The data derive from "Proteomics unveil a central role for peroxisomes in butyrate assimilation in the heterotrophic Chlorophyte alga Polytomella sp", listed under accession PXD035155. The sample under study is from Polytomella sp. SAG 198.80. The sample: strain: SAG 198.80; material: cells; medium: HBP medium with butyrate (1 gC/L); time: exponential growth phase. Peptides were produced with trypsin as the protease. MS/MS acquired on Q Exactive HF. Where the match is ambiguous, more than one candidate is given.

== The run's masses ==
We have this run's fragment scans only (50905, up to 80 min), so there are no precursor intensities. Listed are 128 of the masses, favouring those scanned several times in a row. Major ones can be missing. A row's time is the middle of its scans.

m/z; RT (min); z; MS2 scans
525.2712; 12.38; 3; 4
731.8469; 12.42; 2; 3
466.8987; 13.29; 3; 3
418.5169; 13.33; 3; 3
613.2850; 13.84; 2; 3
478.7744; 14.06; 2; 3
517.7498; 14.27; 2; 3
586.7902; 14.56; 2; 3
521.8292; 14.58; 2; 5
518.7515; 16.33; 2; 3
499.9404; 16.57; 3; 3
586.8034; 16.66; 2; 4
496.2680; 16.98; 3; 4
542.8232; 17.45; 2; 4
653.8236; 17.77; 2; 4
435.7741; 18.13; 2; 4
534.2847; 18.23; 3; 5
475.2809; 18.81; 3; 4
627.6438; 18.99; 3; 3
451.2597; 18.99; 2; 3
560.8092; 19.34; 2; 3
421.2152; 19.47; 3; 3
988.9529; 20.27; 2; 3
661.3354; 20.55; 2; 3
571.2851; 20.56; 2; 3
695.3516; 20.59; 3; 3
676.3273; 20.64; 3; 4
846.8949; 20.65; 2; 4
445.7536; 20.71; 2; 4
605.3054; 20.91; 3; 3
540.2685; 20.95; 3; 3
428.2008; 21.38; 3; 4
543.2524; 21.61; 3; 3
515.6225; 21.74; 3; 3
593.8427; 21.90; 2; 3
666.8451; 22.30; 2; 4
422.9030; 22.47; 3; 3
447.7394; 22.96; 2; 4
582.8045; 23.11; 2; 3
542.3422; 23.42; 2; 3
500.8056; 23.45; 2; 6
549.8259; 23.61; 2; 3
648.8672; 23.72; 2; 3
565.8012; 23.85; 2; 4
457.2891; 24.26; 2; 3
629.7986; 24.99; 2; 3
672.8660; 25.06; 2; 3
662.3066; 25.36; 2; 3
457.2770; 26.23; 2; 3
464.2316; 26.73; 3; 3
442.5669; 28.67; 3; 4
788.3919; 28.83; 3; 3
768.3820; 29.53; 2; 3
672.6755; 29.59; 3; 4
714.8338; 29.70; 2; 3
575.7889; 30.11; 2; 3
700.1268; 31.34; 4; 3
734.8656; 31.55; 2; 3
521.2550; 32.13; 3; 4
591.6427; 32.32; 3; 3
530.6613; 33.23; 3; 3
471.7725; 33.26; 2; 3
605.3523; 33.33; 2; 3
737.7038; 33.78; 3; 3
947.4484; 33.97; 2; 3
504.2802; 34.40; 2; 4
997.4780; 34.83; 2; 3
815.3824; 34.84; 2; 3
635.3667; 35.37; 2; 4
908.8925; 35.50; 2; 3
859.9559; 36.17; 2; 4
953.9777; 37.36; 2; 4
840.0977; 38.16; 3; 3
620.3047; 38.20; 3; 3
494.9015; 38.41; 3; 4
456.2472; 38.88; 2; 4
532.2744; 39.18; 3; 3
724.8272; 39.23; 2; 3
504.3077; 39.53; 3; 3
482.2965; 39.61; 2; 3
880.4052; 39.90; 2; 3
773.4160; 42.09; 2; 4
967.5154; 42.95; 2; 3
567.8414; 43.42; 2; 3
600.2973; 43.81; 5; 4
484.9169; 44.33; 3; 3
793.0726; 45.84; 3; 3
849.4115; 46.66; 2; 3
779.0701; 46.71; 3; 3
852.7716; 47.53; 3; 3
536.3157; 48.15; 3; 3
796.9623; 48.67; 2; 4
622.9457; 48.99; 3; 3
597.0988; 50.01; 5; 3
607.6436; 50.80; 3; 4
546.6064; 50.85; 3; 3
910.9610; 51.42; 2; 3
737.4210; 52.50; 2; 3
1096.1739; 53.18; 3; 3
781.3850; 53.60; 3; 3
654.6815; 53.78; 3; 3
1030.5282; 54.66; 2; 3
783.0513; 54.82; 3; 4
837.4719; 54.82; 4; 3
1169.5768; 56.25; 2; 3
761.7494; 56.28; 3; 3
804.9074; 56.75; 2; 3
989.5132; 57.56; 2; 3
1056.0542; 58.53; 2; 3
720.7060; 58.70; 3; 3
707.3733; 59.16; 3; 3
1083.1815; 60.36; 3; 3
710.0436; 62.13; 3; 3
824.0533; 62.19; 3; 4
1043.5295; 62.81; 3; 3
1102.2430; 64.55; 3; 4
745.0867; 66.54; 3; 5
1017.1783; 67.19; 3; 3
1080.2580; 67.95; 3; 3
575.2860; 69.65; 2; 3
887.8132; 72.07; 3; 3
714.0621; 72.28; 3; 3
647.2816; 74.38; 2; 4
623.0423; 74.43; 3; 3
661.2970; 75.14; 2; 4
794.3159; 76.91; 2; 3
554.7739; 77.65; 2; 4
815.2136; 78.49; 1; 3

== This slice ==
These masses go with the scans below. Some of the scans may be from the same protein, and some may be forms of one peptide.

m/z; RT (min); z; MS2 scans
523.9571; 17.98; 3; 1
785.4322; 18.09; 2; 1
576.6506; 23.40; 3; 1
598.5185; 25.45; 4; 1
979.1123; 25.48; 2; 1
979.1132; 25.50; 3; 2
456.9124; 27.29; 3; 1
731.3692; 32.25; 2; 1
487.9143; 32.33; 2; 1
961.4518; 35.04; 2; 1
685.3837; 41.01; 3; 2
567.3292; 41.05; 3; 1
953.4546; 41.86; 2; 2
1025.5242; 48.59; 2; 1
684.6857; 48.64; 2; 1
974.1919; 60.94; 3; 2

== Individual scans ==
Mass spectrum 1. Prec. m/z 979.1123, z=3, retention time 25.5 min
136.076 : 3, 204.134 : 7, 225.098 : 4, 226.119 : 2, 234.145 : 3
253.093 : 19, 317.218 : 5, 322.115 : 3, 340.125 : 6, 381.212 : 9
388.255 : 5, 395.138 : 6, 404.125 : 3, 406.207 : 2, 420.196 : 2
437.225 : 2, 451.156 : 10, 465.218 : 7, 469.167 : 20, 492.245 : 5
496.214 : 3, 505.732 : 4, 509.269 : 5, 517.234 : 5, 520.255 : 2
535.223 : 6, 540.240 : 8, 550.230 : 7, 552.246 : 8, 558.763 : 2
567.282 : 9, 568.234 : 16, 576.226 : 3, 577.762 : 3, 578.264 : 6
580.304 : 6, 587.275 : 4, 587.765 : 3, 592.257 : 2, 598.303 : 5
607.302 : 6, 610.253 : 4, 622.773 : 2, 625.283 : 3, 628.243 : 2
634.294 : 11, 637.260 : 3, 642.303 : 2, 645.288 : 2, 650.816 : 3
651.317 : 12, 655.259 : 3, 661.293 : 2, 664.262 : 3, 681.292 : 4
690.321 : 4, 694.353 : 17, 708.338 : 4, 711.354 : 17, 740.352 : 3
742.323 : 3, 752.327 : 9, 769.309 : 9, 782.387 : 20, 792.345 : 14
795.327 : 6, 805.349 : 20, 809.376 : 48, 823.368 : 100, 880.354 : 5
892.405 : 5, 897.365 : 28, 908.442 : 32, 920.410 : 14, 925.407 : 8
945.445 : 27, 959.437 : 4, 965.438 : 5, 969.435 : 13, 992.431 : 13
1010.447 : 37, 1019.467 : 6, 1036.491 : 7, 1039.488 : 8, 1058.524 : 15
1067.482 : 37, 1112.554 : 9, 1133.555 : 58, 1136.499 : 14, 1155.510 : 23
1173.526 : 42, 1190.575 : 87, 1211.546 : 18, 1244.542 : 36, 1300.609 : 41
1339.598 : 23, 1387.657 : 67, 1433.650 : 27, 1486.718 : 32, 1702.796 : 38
Ions assigned: 234.145 -> y2 +SK, 381.212 -> y3 +F, 509.269 -> y4 +Q, 580.304 -> y5 +A, 694.353 -> y6 +N, 809.376 -> y7 +D, 908.442 -> y8 +V, 1036.491 -> y9 +Q, 1133.555 -> y10 +P, 567.282 -> y10++, 1190.575 -> y11 +G, 1433.650 -> y13 +DQ, 465.218 -> b5, 552.246 -> b6 +S, 651.317 -> b7 +V, 708.338 -> b8 +G, 823.368 -> b9 +D, 920.410 -> b10 +P, 1067.482 -> b11 +F, 577.762 -> b12++ +S, 1211.546 -> b13 +G, 1339.598 -> b14 +Q, 492.245 -> y4-NH3, 792.345 -> y7-NH3, 1019.467 -> y9-NH3, 558.763 -> y10-NH3++, 587.275 -> y11-NH3++, 1300.609 -> y12-H2O, 650.816 -> y12-H2O++, 535.223 -> b6-NH3, 634.294 -> b7-NH3, 690.321 -> b8-H2O, 805.349 -> b9-H2O, 1136.499 -> b12-H2O, 661.293 -> b14-H2O++, 437.225 -> a5, 1039.488 -> a11, 225.098 -> internal-HS, 226.119 -> internal-PQ, 517.234 -> internal-PFSGQ, 136.076 -> imm Y
ID: AAANHSVGDPFSGQYDQGPQVDNAQFSK [confident, 99%]

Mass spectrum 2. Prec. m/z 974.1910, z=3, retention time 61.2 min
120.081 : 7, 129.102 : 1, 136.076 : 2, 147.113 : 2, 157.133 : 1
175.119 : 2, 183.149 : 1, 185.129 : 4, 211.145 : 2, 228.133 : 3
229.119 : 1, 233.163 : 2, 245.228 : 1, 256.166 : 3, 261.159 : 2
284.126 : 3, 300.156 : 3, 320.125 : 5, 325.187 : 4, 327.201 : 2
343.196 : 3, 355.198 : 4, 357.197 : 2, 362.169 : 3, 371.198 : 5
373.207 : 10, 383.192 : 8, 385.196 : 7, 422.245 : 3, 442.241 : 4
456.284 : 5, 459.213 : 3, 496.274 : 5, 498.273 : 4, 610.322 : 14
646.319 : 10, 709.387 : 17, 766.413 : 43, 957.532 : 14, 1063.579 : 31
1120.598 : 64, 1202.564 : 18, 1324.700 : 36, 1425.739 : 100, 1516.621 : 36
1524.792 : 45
Ions assigned: 147.113 -> y1 +K, 371.198 -> y3 +SH, 442.241 -> y4 +A, 709.387 -> y7 +GPL, 355.198 -> y7++, 766.413 -> y8 +G, 1063.579 -> y11 +PTV, 1120.598 -> y12 +G, 1324.700 -> y14 +GF, 1425.739 -> y15 +T, 1524.792 -> y16 +V, 185.129 -> b2 +LA, 256.166 -> b3 +A, 129.102 -> y1-H2O, 157.133 -> a2, 228.133 -> internal-IN, 325.187 -> internal-GGPL, 327.201 -> internal-VIN, 383.192 -> internal-PEGV, 496.274 -> internal-PEGVI, 120.081 -> imm F
ID: LAAEVGFPEGVINVVTGFGPTVGGPLASHK [fairly confident, 90%]

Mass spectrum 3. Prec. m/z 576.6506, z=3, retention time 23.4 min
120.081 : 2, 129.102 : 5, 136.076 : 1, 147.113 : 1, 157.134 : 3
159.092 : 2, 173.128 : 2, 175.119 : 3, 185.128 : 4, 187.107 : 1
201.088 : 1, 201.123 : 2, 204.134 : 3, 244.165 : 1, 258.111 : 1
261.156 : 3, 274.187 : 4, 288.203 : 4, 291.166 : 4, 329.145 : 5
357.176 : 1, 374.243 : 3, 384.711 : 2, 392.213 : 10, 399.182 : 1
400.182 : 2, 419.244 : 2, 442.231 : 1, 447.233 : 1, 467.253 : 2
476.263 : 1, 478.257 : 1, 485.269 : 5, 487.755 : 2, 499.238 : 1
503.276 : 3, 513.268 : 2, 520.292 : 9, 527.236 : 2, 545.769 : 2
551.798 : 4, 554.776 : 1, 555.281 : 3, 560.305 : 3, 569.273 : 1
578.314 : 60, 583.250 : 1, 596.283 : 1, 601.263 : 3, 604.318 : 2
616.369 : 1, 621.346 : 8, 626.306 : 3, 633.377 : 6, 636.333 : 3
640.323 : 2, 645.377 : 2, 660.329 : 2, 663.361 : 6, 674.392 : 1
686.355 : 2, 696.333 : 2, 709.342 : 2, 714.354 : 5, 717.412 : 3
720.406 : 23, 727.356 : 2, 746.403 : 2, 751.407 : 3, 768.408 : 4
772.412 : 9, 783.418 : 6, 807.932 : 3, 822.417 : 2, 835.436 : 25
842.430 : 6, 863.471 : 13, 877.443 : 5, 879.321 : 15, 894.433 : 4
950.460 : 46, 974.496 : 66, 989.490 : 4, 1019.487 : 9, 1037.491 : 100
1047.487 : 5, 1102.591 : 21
Ions assigned: 147.113 -> y1 +K, 204.134 -> y2 +G, 261.156 -> y3 +G, 374.243 -> y4 +L, 503.276 -> y5 +E, 616.369 -> y6 +L, 717.412 -> y7 +T, 877.443 -> y8 +C(+57.02), 974.496 -> y9 +P, 487.755 -> y9++, 1102.591 -> y10 +K, 551.798 -> y10++, 772.412 -> y14++, 807.932 -> y15++ +A, 185.128 -> b2 +LA, 513.268 -> b5 +AEQ, 129.102 -> y1-H2O, 187.107 -> y2-NH3, 485.269 -> y5-H2O, 663.361 -> y12-H2O++, 604.318 -> b11-H2O++, 157.134 -> a2, 329.145 -> internal-AEQ, 357.176 -> internal-ELGG, 400.182 -> internal-AAEQ, 442.231 -> internal-AEQI, 601.263 -> internal-PC(+57.02)TLE, 714.354 -> internal-PC(+57.02)TLEL
ID: LAAEQIKPC(+57.02)TLELGGK [confident, 99%]

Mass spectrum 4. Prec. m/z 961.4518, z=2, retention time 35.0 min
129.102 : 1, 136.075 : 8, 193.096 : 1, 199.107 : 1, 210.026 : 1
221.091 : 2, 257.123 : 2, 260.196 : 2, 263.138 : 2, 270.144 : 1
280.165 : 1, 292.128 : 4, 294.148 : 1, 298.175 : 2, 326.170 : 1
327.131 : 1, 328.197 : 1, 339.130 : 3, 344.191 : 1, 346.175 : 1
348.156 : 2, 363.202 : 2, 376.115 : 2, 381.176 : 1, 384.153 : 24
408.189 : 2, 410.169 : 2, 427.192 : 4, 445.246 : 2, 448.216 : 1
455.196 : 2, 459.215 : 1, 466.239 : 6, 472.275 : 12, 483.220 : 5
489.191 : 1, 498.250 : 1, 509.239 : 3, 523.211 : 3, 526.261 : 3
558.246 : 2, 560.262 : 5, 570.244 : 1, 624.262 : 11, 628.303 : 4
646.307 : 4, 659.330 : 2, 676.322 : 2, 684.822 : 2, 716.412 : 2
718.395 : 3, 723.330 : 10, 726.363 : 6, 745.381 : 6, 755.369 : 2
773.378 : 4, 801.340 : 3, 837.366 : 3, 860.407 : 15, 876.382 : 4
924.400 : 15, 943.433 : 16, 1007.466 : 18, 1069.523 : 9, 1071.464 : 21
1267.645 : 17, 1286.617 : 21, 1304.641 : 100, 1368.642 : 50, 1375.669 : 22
Ions assigned: 294.148 -> y2 +M(+15.99)K, 408.189 -> y3 +N, 523.211 -> y4 +D, 624.262 -> y5 +T, 723.330 -> y6 +V, 837.366 -> y7 +N, 924.400 -> y8 +S, 1071.464 -> y9 +F, 1368.642 -> y12 +PTV, 684.822 -> y12++, 221.091 -> b2 +GY, 384.153 -> b3 +Y, 483.220 -> b4 +V, 129.102 -> y1-H2O, 344.191 -> y3-CH4SO, 459.215 -> y4-CH4SO, 560.262 -> y5-CH4SO, 659.330 -> y6-CH4SO, 773.378 -> y7-CH4SO, 860.407 -> y8-CH4SO, 1007.466 -> y9-CH4SO, 1304.641 -> y12-CH4SO, 676.322 -> y12-NH3++, 1375.669 -> y13-CH4SO, 193.096 -> a2, 270.144 -> internal-APT, 280.165 -> internal-PTV-H2O, 298.175 -> internal-PTV, 448.216 -> internal-VFSN, 136.075 -> imm Y
ID: GYYVAPTVFSNVTDNM(+15.99)K [confident, 99%]

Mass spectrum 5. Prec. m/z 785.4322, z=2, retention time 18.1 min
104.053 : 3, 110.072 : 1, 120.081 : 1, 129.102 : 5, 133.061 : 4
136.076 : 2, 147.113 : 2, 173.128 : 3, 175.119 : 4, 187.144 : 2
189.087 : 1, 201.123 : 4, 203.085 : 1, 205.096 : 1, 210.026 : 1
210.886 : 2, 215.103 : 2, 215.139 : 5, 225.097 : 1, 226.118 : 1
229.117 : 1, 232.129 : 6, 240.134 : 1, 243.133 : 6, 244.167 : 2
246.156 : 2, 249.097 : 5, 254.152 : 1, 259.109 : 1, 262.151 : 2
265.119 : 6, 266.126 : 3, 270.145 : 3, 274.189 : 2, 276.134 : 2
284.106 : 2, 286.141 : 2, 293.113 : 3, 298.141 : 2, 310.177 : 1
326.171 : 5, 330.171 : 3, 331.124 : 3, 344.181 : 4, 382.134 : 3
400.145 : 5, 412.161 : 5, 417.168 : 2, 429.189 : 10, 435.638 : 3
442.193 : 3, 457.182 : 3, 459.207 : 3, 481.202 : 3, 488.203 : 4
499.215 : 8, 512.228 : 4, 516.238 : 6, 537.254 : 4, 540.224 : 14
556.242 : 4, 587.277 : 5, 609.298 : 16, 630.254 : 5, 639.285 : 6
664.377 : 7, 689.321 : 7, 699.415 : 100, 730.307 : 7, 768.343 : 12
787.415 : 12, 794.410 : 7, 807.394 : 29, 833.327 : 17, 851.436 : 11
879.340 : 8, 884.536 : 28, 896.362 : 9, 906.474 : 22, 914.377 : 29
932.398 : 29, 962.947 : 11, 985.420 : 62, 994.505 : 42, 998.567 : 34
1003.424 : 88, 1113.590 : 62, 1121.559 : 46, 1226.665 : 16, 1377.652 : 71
Ions assigned: 175.119 -> y1 +R, 262.151 -> y2 +S, 699.415 -> y6, 884.536 -> y8 +GK, 998.567 -> y9 +N, 1113.590 -> y10 +D, 1226.665 -> y11 +L, 664.377 -> y12++ +T, 243.133 -> b2 +LE, 344.181 -> b3 +T, 326.171 -> b3-H2O, 215.139 -> a2, 459.207 -> internal-ETLD
ID: LETLDNGKPLNISR [confident, 99%]

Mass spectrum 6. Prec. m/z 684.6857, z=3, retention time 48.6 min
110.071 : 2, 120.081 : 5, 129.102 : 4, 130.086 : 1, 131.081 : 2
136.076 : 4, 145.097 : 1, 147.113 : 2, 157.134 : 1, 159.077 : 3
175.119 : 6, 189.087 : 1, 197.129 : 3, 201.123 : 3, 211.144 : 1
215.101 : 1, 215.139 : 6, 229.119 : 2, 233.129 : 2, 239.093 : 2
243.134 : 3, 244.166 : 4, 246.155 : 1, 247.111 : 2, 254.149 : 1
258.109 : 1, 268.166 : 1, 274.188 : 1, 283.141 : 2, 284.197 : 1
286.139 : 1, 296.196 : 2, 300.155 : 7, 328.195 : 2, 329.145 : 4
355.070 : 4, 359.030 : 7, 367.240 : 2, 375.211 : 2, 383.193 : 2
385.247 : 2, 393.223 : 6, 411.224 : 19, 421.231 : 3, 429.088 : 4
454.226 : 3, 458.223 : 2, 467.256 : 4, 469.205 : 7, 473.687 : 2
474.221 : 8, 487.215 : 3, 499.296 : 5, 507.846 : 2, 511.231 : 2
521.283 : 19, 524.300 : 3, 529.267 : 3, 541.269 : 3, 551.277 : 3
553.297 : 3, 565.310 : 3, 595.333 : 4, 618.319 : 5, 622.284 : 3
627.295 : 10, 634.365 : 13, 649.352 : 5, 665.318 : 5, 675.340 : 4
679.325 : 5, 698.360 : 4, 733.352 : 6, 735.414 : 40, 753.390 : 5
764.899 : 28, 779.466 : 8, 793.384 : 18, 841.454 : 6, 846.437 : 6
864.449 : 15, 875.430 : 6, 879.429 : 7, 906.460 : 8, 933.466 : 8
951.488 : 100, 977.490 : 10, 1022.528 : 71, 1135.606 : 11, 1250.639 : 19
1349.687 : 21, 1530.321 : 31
Ions assigned: 175.119 -> y1 +R, 246.155 -> y2 +A, 393.223 -> y3 +F, 521.283 -> y4 +Q, 634.365 -> y5 +I, 735.414 -> y6 +T, 864.449 -> y7 +E, 951.488 -> y8 +S, 1022.528 -> y9 +A, 1135.606 -> y10 +I, 1250.639 -> y11 +D, 1349.687 -> y12 +V, 159.077 -> b2 +SA, 375.211 -> y3-H2O, 846.437 -> y7-H2O, 933.466 -> y8-H2O, 764.899 -> y14-NH3++, 329.145 -> b4-H2O, 487.215 -> b6-H2O, 131.081 -> a2, 189.087 -> internal-ST, 197.129 -> internal-PV, 201.123 -> internal-DI-CO, 215.101 -> internal-VD, 215.139 -> internal-TI, 229.119 -> internal-DI, 268.166 -> internal-APV, 296.196 -> internal-PVV, 300.155 -> internal-DIA, 411.224 -> internal-PVVD, 120.081 -> imm F
ID: SASTSAPVVDIASETIQFAR selected as M+2 [confident, 99%]

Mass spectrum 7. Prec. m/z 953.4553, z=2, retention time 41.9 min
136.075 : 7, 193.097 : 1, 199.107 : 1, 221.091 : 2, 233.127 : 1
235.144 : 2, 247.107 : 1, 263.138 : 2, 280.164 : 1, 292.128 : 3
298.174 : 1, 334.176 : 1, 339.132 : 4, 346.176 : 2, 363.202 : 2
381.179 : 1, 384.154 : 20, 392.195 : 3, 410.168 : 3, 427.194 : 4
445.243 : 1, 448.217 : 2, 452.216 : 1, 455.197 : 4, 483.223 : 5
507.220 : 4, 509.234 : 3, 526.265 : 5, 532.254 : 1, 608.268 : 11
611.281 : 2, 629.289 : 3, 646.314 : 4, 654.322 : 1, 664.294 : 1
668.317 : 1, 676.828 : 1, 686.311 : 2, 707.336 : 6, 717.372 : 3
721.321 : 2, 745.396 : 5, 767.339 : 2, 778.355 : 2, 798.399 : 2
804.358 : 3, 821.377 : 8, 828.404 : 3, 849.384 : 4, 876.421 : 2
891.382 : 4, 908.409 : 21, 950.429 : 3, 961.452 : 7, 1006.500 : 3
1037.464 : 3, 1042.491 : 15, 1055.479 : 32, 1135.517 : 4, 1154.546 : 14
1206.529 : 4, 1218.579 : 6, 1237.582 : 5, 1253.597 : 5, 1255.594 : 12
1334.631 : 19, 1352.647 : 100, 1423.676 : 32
Relative to scan 4, the neutral mass is about 15.99 Da lighter. The peaks in common include that scan's b2, b3 and b4. Shifted by that mass: that scan's y3 to 392.195, y4 to 507.220, y5 to 608.268, y6 to 707.336, y7 to 821.377.
Ions assigned: 392.195 -> y3 +NMK, 507.220 -> y4 +D, 608.268 -> y5 +T, 707.336 -> y6 +V, 821.377 -> y7 +N, 908.409 -> y8 +S, 1055.479 -> y9 +F, 1154.546 -> y10 +V, 1255.594 -> y11 +T, 1352.647 -> y12 +P, 676.828 -> y12++, 1423.676 -> y13 +A, 221.091 -> b2 +GY, 384.154 -> b3 +Y, 483.223 -> b4 +V, 804.358 -> y7-NH3, 891.382 -> y8-NH3, 1037.464 -> y9-H2O, 1237.582 -> y11-H2O, 1334.631 -> y12-H2O, 668.317 -> y12-NH3++, 193.097 -> a2, 199.107 -> internal-PT, 235.144 -> internal-YV-CO, 263.138 -> internal-YV, 280.164 -> internal-PTV-H2O, 298.174 -> internal-PTV, 334.176 -> internal-YVA, 445.243 -> internal-PTVF, 448.217 -> internal-VFSN, 646.314 -> internal-PTVFSN, 136.075 -> imm Y
ID: GYYVAPTVFSNVTDNMK [confident, 99%]

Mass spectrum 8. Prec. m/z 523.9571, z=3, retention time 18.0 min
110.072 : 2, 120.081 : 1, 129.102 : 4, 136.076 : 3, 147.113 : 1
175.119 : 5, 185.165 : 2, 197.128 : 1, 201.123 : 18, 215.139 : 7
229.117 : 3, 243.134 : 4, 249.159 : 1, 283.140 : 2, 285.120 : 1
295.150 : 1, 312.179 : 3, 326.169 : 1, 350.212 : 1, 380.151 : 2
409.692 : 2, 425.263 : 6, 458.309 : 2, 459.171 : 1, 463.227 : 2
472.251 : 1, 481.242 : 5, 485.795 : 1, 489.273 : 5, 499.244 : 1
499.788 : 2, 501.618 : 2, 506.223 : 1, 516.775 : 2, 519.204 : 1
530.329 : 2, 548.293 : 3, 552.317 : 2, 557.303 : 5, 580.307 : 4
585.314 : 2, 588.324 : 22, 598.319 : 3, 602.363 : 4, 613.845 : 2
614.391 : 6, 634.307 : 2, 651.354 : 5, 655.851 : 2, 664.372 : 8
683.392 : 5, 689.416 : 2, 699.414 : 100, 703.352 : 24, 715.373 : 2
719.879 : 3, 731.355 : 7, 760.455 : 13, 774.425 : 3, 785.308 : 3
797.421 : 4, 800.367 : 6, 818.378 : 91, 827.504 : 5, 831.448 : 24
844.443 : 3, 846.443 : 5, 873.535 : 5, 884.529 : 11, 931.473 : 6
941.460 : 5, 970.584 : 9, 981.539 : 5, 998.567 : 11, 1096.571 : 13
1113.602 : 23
Same neutral mass as scan 5, at another charge and at about the same time. Shared peaks include that scan's b2, y1, y6, y8, y9, y10 and y12++.
Ions assigned: 175.119 -> y1 +R, 489.273 -> y4 +NIS, 602.363 -> y5 +L, 699.414 -> y6 +P, 350.212 -> y6++, 827.504 -> y7 +K, 884.529 -> y8 +G, 998.567 -> y9 +N, 499.788 -> y9++, 1113.602 -> y10 +D, 557.303 -> y10++, 613.845 -> y11++ +L, 664.372 -> y12++ +T, 243.134 -> b2 +LE, 598.319 -> b11++, 472.251 -> y4-NH3, 981.539 -> y9-NH3, 1096.571 -> y10-NH3, 548.293 -> y10-H2O++, 655.851 -> y12-NH3++, 719.879 -> y13-H2O++, 326.169 -> b3-H2O, 215.139 -> a2, 201.123 -> internal-IS, 229.117 -> internal-LD
ID: LETLDNGKPLNISR [confident, 99%]

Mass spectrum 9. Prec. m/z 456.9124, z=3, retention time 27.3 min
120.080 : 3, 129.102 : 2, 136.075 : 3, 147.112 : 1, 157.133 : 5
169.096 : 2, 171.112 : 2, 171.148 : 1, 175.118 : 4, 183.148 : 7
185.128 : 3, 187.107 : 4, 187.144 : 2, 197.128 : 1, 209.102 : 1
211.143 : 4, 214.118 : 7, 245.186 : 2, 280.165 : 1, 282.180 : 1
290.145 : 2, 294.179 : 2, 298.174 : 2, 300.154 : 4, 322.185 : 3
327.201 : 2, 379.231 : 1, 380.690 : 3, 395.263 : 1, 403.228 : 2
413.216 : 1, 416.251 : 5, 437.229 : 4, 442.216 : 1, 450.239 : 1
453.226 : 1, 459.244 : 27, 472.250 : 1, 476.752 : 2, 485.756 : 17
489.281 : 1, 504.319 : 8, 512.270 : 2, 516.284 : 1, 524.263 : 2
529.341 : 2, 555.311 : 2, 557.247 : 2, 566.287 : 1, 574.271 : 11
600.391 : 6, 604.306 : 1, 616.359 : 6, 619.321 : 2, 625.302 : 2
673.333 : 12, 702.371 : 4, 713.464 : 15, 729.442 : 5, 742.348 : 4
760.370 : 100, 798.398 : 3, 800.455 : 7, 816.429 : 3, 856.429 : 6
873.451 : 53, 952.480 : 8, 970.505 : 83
Ions assigned: 175.118 -> y1 +R, 322.185 -> y2 +F, 459.244 -> y3 +H, 574.271 -> y4 +D, 673.333 -> y5 +V, 760.370 -> y6 +S, 380.690 -> y6++, 873.451 -> y7 +L, 437.229 -> y7++, 970.505 -> y8 +P, 485.756 -> y8++, 185.128 -> b2 +IA, 300.154 -> b3 +D, 442.216 -> y3-NH3, 557.247 -> y4-NH3, 856.429 -> y7-NH3, 476.752 -> y8-H2O++, 619.321 -> y11-H2O++, 157.133 -> a2, 169.096 -> internal-SV-H2O, 183.148 -> internal-PL-CO, 187.107 -> internal-SV, 197.128 -> internal-VP, 211.143 -> internal-PL, 280.165 -> internal-PLS-H2O, 298.174 -> internal-PLS, 512.270 -> internal-PLSVD, 120.080 -> imm F
ID: IADVPLSVDHFR [confident, 99%]

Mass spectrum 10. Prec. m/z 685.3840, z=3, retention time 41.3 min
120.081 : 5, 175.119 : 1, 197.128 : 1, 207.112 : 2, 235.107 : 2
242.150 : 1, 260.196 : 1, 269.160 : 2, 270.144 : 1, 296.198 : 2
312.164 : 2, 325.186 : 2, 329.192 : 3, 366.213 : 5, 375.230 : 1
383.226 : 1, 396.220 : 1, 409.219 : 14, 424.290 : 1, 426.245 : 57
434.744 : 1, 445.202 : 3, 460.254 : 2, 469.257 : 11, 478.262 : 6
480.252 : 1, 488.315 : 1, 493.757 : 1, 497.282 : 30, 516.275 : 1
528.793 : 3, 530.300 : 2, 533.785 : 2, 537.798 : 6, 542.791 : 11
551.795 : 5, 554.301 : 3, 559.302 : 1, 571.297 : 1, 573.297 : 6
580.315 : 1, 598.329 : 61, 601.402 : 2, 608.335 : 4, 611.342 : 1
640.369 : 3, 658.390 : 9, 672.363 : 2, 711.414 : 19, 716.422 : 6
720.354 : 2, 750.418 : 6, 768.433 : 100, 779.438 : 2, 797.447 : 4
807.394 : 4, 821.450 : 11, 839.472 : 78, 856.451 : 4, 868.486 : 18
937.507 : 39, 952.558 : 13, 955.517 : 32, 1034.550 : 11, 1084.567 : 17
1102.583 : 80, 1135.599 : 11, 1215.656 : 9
Ions assigned: none
ID: unidentified

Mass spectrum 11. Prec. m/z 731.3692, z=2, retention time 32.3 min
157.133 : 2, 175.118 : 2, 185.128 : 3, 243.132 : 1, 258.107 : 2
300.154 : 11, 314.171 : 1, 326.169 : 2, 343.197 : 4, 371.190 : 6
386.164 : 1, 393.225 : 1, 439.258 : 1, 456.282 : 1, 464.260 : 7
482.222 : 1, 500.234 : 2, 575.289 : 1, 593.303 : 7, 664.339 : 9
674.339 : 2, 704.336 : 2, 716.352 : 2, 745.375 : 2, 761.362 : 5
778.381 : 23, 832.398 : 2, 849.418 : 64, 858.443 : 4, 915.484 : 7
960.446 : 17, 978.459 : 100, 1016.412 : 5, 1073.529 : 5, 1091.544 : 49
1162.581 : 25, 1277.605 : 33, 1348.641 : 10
Ions assigned: 175.118 -> y1 +R, 393.225 -> y3 +FA, 464.260 -> y4 +A, 593.303 -> y5 +E, 664.339 -> y6 +A, 778.381 -> y7 +N, 849.418 -> y8 +A, 978.459 -> y9 +E, 1091.544 -> y10 +L, 1162.581 -> y11 +A, 1277.605 -> y12 +D, 1348.641 -> y13 +A, 185.128 -> b2 +LA, 300.154 -> b3 +D, 371.190 -> b4 +A, 575.289 -> y5-H2O, 761.362 -> y7-NH3, 832.398 -> y8-NH3, 960.446 -> y9-H2O, 1073.529 -> y10-H2O, 157.133 -> a2, 343.197 -> a4, 243.132 -> internal-LE, 258.107 -> internal-ADA, 314.171 -> internal-ALE, 386.164 -> internal-EANA
ID: LADALEANAEAFAR [confident, 99%]

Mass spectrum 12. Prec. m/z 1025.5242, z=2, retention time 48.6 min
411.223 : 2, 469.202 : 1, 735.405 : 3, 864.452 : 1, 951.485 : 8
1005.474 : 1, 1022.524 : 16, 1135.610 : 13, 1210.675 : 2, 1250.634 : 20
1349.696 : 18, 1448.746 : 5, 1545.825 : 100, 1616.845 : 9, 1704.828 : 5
Ions assigned: 735.405 -> y6, 864.452 -> y7 +E, 951.485 -> y8 +S, 1022.524 -> y9 +A, 1135.610 -> y10 +I, 1250.634 -> y11 +D, 1349.696 -> y12 +V, 1448.746 -> y13 +V, 1545.825 -> y14 +P, 1616.845 -> y15 +A, 411.223 -> internal-PVVD
ID: SASTSAPVVDIASETIQFAR [confident, 99%]

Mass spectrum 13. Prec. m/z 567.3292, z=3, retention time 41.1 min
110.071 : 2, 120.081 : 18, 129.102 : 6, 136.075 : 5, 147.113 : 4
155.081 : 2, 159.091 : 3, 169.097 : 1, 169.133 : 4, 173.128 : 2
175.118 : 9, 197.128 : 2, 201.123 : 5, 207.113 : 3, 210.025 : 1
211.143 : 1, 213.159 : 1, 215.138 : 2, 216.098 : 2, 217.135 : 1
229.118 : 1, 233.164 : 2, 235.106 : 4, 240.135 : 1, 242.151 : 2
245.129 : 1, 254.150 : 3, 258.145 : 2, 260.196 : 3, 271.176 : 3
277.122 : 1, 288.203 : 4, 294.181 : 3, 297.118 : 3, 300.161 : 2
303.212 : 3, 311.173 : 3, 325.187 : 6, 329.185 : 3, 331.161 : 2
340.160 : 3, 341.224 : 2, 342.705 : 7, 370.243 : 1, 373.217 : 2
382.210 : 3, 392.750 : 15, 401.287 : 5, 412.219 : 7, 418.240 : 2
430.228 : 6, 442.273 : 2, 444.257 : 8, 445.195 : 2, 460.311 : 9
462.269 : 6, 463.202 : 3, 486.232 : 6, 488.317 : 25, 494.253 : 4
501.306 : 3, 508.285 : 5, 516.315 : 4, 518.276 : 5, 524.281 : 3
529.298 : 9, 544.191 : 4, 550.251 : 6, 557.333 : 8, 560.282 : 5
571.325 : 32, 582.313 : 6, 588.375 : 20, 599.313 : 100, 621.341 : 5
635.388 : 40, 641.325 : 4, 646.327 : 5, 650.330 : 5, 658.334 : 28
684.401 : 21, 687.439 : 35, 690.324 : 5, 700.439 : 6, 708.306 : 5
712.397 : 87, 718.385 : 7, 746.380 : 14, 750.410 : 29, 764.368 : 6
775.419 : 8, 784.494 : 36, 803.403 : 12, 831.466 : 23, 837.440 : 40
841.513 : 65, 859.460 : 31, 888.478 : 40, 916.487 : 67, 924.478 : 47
Ions assigned: 147.113 -> y1 +K, 260.196 -> y2 +L, 460.311 -> y4 +SI, 588.375 -> y5 +Q, 687.439 -> y6 +V, 784.494 -> y7 +P, 392.750 -> y7++, 841.513 -> y8 +G, 599.313 -> b5, 300.161 -> b5++, 712.397 -> b6 +I, 859.460 -> b7 +F, 916.487 -> b8 +G, 129.102 -> y1-H2O, 684.401 -> a6, 831.466 -> a7, 155.081 -> internal-GP, 169.133 -> internal-PV-CO, 173.128 -> internal-SI-CO, 197.128 -> internal-PV, 201.123 -> internal-SI, 216.098 -> internal-QS, 254.150 -> internal-GPV, 325.187 -> internal-PVQ, 382.210 -> internal-GPVQ, 412.219 -> internal-PVQS, 486.232 -> internal-AREE, 120.081 -> imm F
ID: IAREEIFGPVQSILK [confident, 99%]

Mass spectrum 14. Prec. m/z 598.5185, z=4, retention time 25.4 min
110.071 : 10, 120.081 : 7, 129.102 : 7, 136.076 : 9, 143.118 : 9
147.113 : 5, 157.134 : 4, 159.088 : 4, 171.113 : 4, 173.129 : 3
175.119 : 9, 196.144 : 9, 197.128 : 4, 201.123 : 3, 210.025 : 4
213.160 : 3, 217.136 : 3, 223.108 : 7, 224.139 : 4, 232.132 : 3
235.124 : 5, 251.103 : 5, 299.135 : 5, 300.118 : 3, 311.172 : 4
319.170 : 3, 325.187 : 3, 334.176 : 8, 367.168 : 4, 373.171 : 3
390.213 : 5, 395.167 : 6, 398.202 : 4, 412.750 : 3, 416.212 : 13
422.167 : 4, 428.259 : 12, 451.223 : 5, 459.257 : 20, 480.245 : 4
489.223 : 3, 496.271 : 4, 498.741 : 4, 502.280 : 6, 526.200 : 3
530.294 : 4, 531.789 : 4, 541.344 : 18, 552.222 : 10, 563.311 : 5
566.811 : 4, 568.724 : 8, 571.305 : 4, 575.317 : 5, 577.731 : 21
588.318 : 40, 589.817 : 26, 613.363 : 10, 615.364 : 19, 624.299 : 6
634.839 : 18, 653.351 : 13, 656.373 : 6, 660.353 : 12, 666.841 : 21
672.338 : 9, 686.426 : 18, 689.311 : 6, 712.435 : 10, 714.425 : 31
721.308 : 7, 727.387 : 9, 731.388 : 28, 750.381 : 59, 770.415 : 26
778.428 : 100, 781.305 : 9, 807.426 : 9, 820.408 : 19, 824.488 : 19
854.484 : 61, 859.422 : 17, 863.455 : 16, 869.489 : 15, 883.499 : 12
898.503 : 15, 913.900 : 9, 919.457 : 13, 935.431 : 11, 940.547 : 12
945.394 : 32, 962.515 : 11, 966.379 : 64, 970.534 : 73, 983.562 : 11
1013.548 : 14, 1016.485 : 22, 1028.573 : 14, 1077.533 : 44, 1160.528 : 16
Ions assigned: 175.119 -> y1 +R, 319.170 -> y3 +GS, 390.213 -> y4 +A, 781.305 -> y7 +C(+57.02)C(+57.02)A, 966.379 -> y9 +GQ, 552.222 -> y10++ +H, 913.900 -> y16++, 1160.528 -> y21++, 171.113 -> b2 +AV, 224.139 -> b3-H2O, 143.118 -> a2, 110.071 -> imm H, 120.081 -> imm F
ID: AVADAHMALFFNHGQC(+57.02)C(+57.02)AAGSR [fairly confident, 90%]
Likely interfering peptide: GYLLYGAPGTGK [z=2] - 147.113 -> y1, 334.176 -> b3, 459.257 -> y5, 530.294 -> y6, 750.381 -> y8

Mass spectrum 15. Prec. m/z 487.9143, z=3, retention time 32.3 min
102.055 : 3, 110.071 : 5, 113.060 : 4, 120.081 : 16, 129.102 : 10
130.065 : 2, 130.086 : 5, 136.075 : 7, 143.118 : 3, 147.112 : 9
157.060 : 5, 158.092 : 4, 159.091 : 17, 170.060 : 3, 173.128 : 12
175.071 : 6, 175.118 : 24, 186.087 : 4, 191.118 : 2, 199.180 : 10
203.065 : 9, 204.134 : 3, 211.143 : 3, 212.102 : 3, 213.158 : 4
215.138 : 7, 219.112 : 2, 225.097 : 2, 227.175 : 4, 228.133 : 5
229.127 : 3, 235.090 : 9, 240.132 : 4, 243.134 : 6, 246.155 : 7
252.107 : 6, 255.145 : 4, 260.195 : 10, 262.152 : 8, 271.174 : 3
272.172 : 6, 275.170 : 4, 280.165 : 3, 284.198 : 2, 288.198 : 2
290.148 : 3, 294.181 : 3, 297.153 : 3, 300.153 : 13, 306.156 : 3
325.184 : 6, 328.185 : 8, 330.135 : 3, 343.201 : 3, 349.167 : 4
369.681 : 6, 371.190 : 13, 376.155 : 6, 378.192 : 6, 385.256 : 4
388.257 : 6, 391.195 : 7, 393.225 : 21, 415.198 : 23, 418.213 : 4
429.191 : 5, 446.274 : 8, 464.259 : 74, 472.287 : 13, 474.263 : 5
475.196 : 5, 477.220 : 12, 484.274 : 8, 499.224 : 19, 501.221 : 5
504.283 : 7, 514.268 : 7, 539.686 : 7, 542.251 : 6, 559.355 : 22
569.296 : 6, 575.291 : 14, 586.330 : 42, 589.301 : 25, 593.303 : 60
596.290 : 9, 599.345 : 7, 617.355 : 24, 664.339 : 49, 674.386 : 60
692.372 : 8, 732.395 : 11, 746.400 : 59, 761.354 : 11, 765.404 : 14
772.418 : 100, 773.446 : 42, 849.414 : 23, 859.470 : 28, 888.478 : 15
The same neutral mass as scan 11, at another charge and at about the same time. Shared peaks include that scan's b3, b4, y1, y3, y4, y5, y6 and y8.
Ions assigned: 175.118 -> y1 +R, 246.155 -> y2 +A, 393.225 -> y3 +F, 464.259 -> y4 +A, 593.303 -> y5 +E, 297.153 -> y5++, 664.339 -> y6 +A, 849.414 -> y8 +AN, 300.153 -> b3 +LAD, 371.190 -> b4 +A, 484.274 -> b5 +L, 158.092 -> y1-NH3, 229.127 -> y2-NH3, 575.291 -> y5-H2O, 761.354 -> y7-NH3, 290.148 -> internal-AFA, 102.055 -> imm E, 120.081 -> imm F
ID: LADALEANAEAFAR [confident, 99%]

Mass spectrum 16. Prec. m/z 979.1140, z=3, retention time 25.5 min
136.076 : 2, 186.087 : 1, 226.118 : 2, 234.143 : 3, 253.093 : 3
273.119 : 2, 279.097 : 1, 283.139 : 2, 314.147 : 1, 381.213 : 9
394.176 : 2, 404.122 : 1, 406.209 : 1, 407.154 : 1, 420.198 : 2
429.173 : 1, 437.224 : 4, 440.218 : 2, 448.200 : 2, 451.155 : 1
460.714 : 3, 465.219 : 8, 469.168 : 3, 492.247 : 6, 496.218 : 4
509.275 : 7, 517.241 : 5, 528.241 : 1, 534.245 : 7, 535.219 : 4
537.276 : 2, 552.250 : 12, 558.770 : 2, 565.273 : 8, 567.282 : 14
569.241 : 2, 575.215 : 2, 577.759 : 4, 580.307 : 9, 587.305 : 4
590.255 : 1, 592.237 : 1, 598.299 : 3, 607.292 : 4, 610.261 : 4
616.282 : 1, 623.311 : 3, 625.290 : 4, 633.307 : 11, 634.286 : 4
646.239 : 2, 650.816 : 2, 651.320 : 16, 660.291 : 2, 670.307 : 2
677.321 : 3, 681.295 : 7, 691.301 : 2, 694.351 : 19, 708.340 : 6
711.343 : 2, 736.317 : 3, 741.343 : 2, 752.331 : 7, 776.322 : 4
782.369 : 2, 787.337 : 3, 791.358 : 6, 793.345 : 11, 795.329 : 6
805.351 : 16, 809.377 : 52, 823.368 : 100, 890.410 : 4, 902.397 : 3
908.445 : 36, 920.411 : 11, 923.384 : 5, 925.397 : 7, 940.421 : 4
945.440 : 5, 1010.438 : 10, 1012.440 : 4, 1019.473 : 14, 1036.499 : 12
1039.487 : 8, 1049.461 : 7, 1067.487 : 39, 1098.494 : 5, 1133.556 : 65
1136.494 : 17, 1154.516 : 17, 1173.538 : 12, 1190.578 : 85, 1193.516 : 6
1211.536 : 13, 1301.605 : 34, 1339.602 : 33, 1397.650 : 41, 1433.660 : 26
Same precursor as scan 1 and at about the same time. Shared peaks include that scan's y6, y7, y8, y9, y10, y10++, y11 and y13.
Ions assigned: 234.143 -> y2 +SK, 381.213 -> y3 +F, 509.275 -> y4 +Q, 580.307 -> y5 +A, 694.351 -> y6 +N, 809.377 -> y7 +D, 908.445 -> y8 +V, 1036.499 -> y9 +Q, 1133.556 -> y10 +P, 567.282 -> y10++, 1190.578 -> y11 +G, 1433.660 -> y13 +DQ, 465.219 -> b5, 552.250 -> b6 +S, 651.320 -> b7 +V, 708.340 -> b8 +G, 823.368 -> b9 +D, 920.411 -> b10 +P, 460.714 -> b10++, 1067.487 -> b11 +F, 534.245 -> b11++, 1154.516 -> b12 +S, 577.759 -> b12++, 1211.536 -> b13 +G, 1339.602 -> b14 +Q, 670.307 -> b14++, 492.247 -> y4-NH3, 677.321 -> y6-NH3, 791.358 -> y7-H2O, 1019.473 -> y9-NH3, 558.770 -> y10-NH3++, 1173.538 -> y11-NH3, 1301.605 -> y12-NH3, 650.816 -> y12-H2O++, 535.219 -> b6-NH3, 633.307 -> b7-H2O, 634.286 -> b7-NH3, 805.351 -> b9-H2O, 437.224 -> a5, 1039.487 -> a11, 186.087 -> internal-AN, 226.118 -> internal-PQ, 273.119 -> internal-SGQ, 279.097 -> internal-YD, 283.139 -> internal-QGP, 314.147 -> internal-NAQ, 407.154 -> internal-QYD, 429.173 -> internal-DNAQ, 517.241 -> internal-PFSGQ, 625.290 -> internal-PQVDNA, 136.076 -> imm Y
ID: AAANHSVGDPFSGQYDQGPQVDNAQFSK [confident, 99%]

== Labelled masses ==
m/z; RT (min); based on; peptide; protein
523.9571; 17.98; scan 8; LETLDNGKPLNISR; Aldehyde dehydrogenase domain-containing protein (A0A7S0VE95)
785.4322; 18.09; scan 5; LETLDNGKPLNISR; Aldehyde dehydrogenase domain-containing protein (A0A7S0VE95)
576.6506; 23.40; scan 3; LAAEQIKPC(+57.02)TLELGGK; Aldehyde dehydrogenase domain-containing protein (A0A7S0VE95)
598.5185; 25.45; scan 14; AVADAHMALFFNHGQC(+57.02)C(+57.02)AAGSR; Aldehyde dehydrogenase domain-containing protein (A0A7S0VE95)
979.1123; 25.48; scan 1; AAANHSVGDPFSGQYDQGPQVDNAQFSK; Aldehyde dehydrogenase domain-containing protein (A0A7S0VE95)
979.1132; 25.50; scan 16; AAANHSVGDPFSGQYDQGPQVDNAQFSK; Aldehyde dehydrogenase domain-containing protein (A0A7S0VE95)
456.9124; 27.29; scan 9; IADVPLSVDHFR; Aldehyde dehydrogenase domain-containing protein (A0A7S0VE95)
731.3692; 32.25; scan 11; LADALEANAEAFAR; Aldehyde dehydrogenase domain-containing protein (A0A7S0VE95)
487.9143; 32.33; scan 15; LADALEANAEAFAR; Aldehyde dehydrogenase domain-containing protein (A0A7S0VE95)
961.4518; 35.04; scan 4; GYYVAPTVFSNVTDNM(+15.99)K; Aldehyde dehydrogenase domain-containing protein (A0A7S0VE95)
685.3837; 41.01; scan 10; no label; -
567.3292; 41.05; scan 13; IAREEIFGPVQSILK; Aldehyde dehydrogenase domain-containing protein (A0A7S0VE95)
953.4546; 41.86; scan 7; GYYVAPTVFSNVTDNMK; Aldehyde dehydrogenase domain-containing protein (A0A7S0VE95)
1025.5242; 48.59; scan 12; SASTSAPVVDIASETIQFAR; Aldehyde dehydrogenase domain-containing protein (A0A7S0VE95)
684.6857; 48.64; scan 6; SASTSAPVVDIASETIQFAR selected as M+2; Aldehyde dehydrogenase domain-containing protein (A0A7S0VE95)
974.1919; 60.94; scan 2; LAAEVGFPEGVINVVTGFGPTVGGPLASHK; Aldehyde dehydrogenase domain-containing protein (A0A7S0VE95)

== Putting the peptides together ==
- Scans 1, 2, 3, 4, 5, 6, 7, 8, 9, 11, 12, 13, 14, 15 and 16: 10 peptides of Aldehyde dehydrogenase domain-containing protein (PPAR00522_LOCUS17301, A0A7S0VE95, Polytomella parva). These scans cover residues 51-70, 144-183, 260-289, 309-324, 338-359, 377-404 and 430-461 of its 553 residues.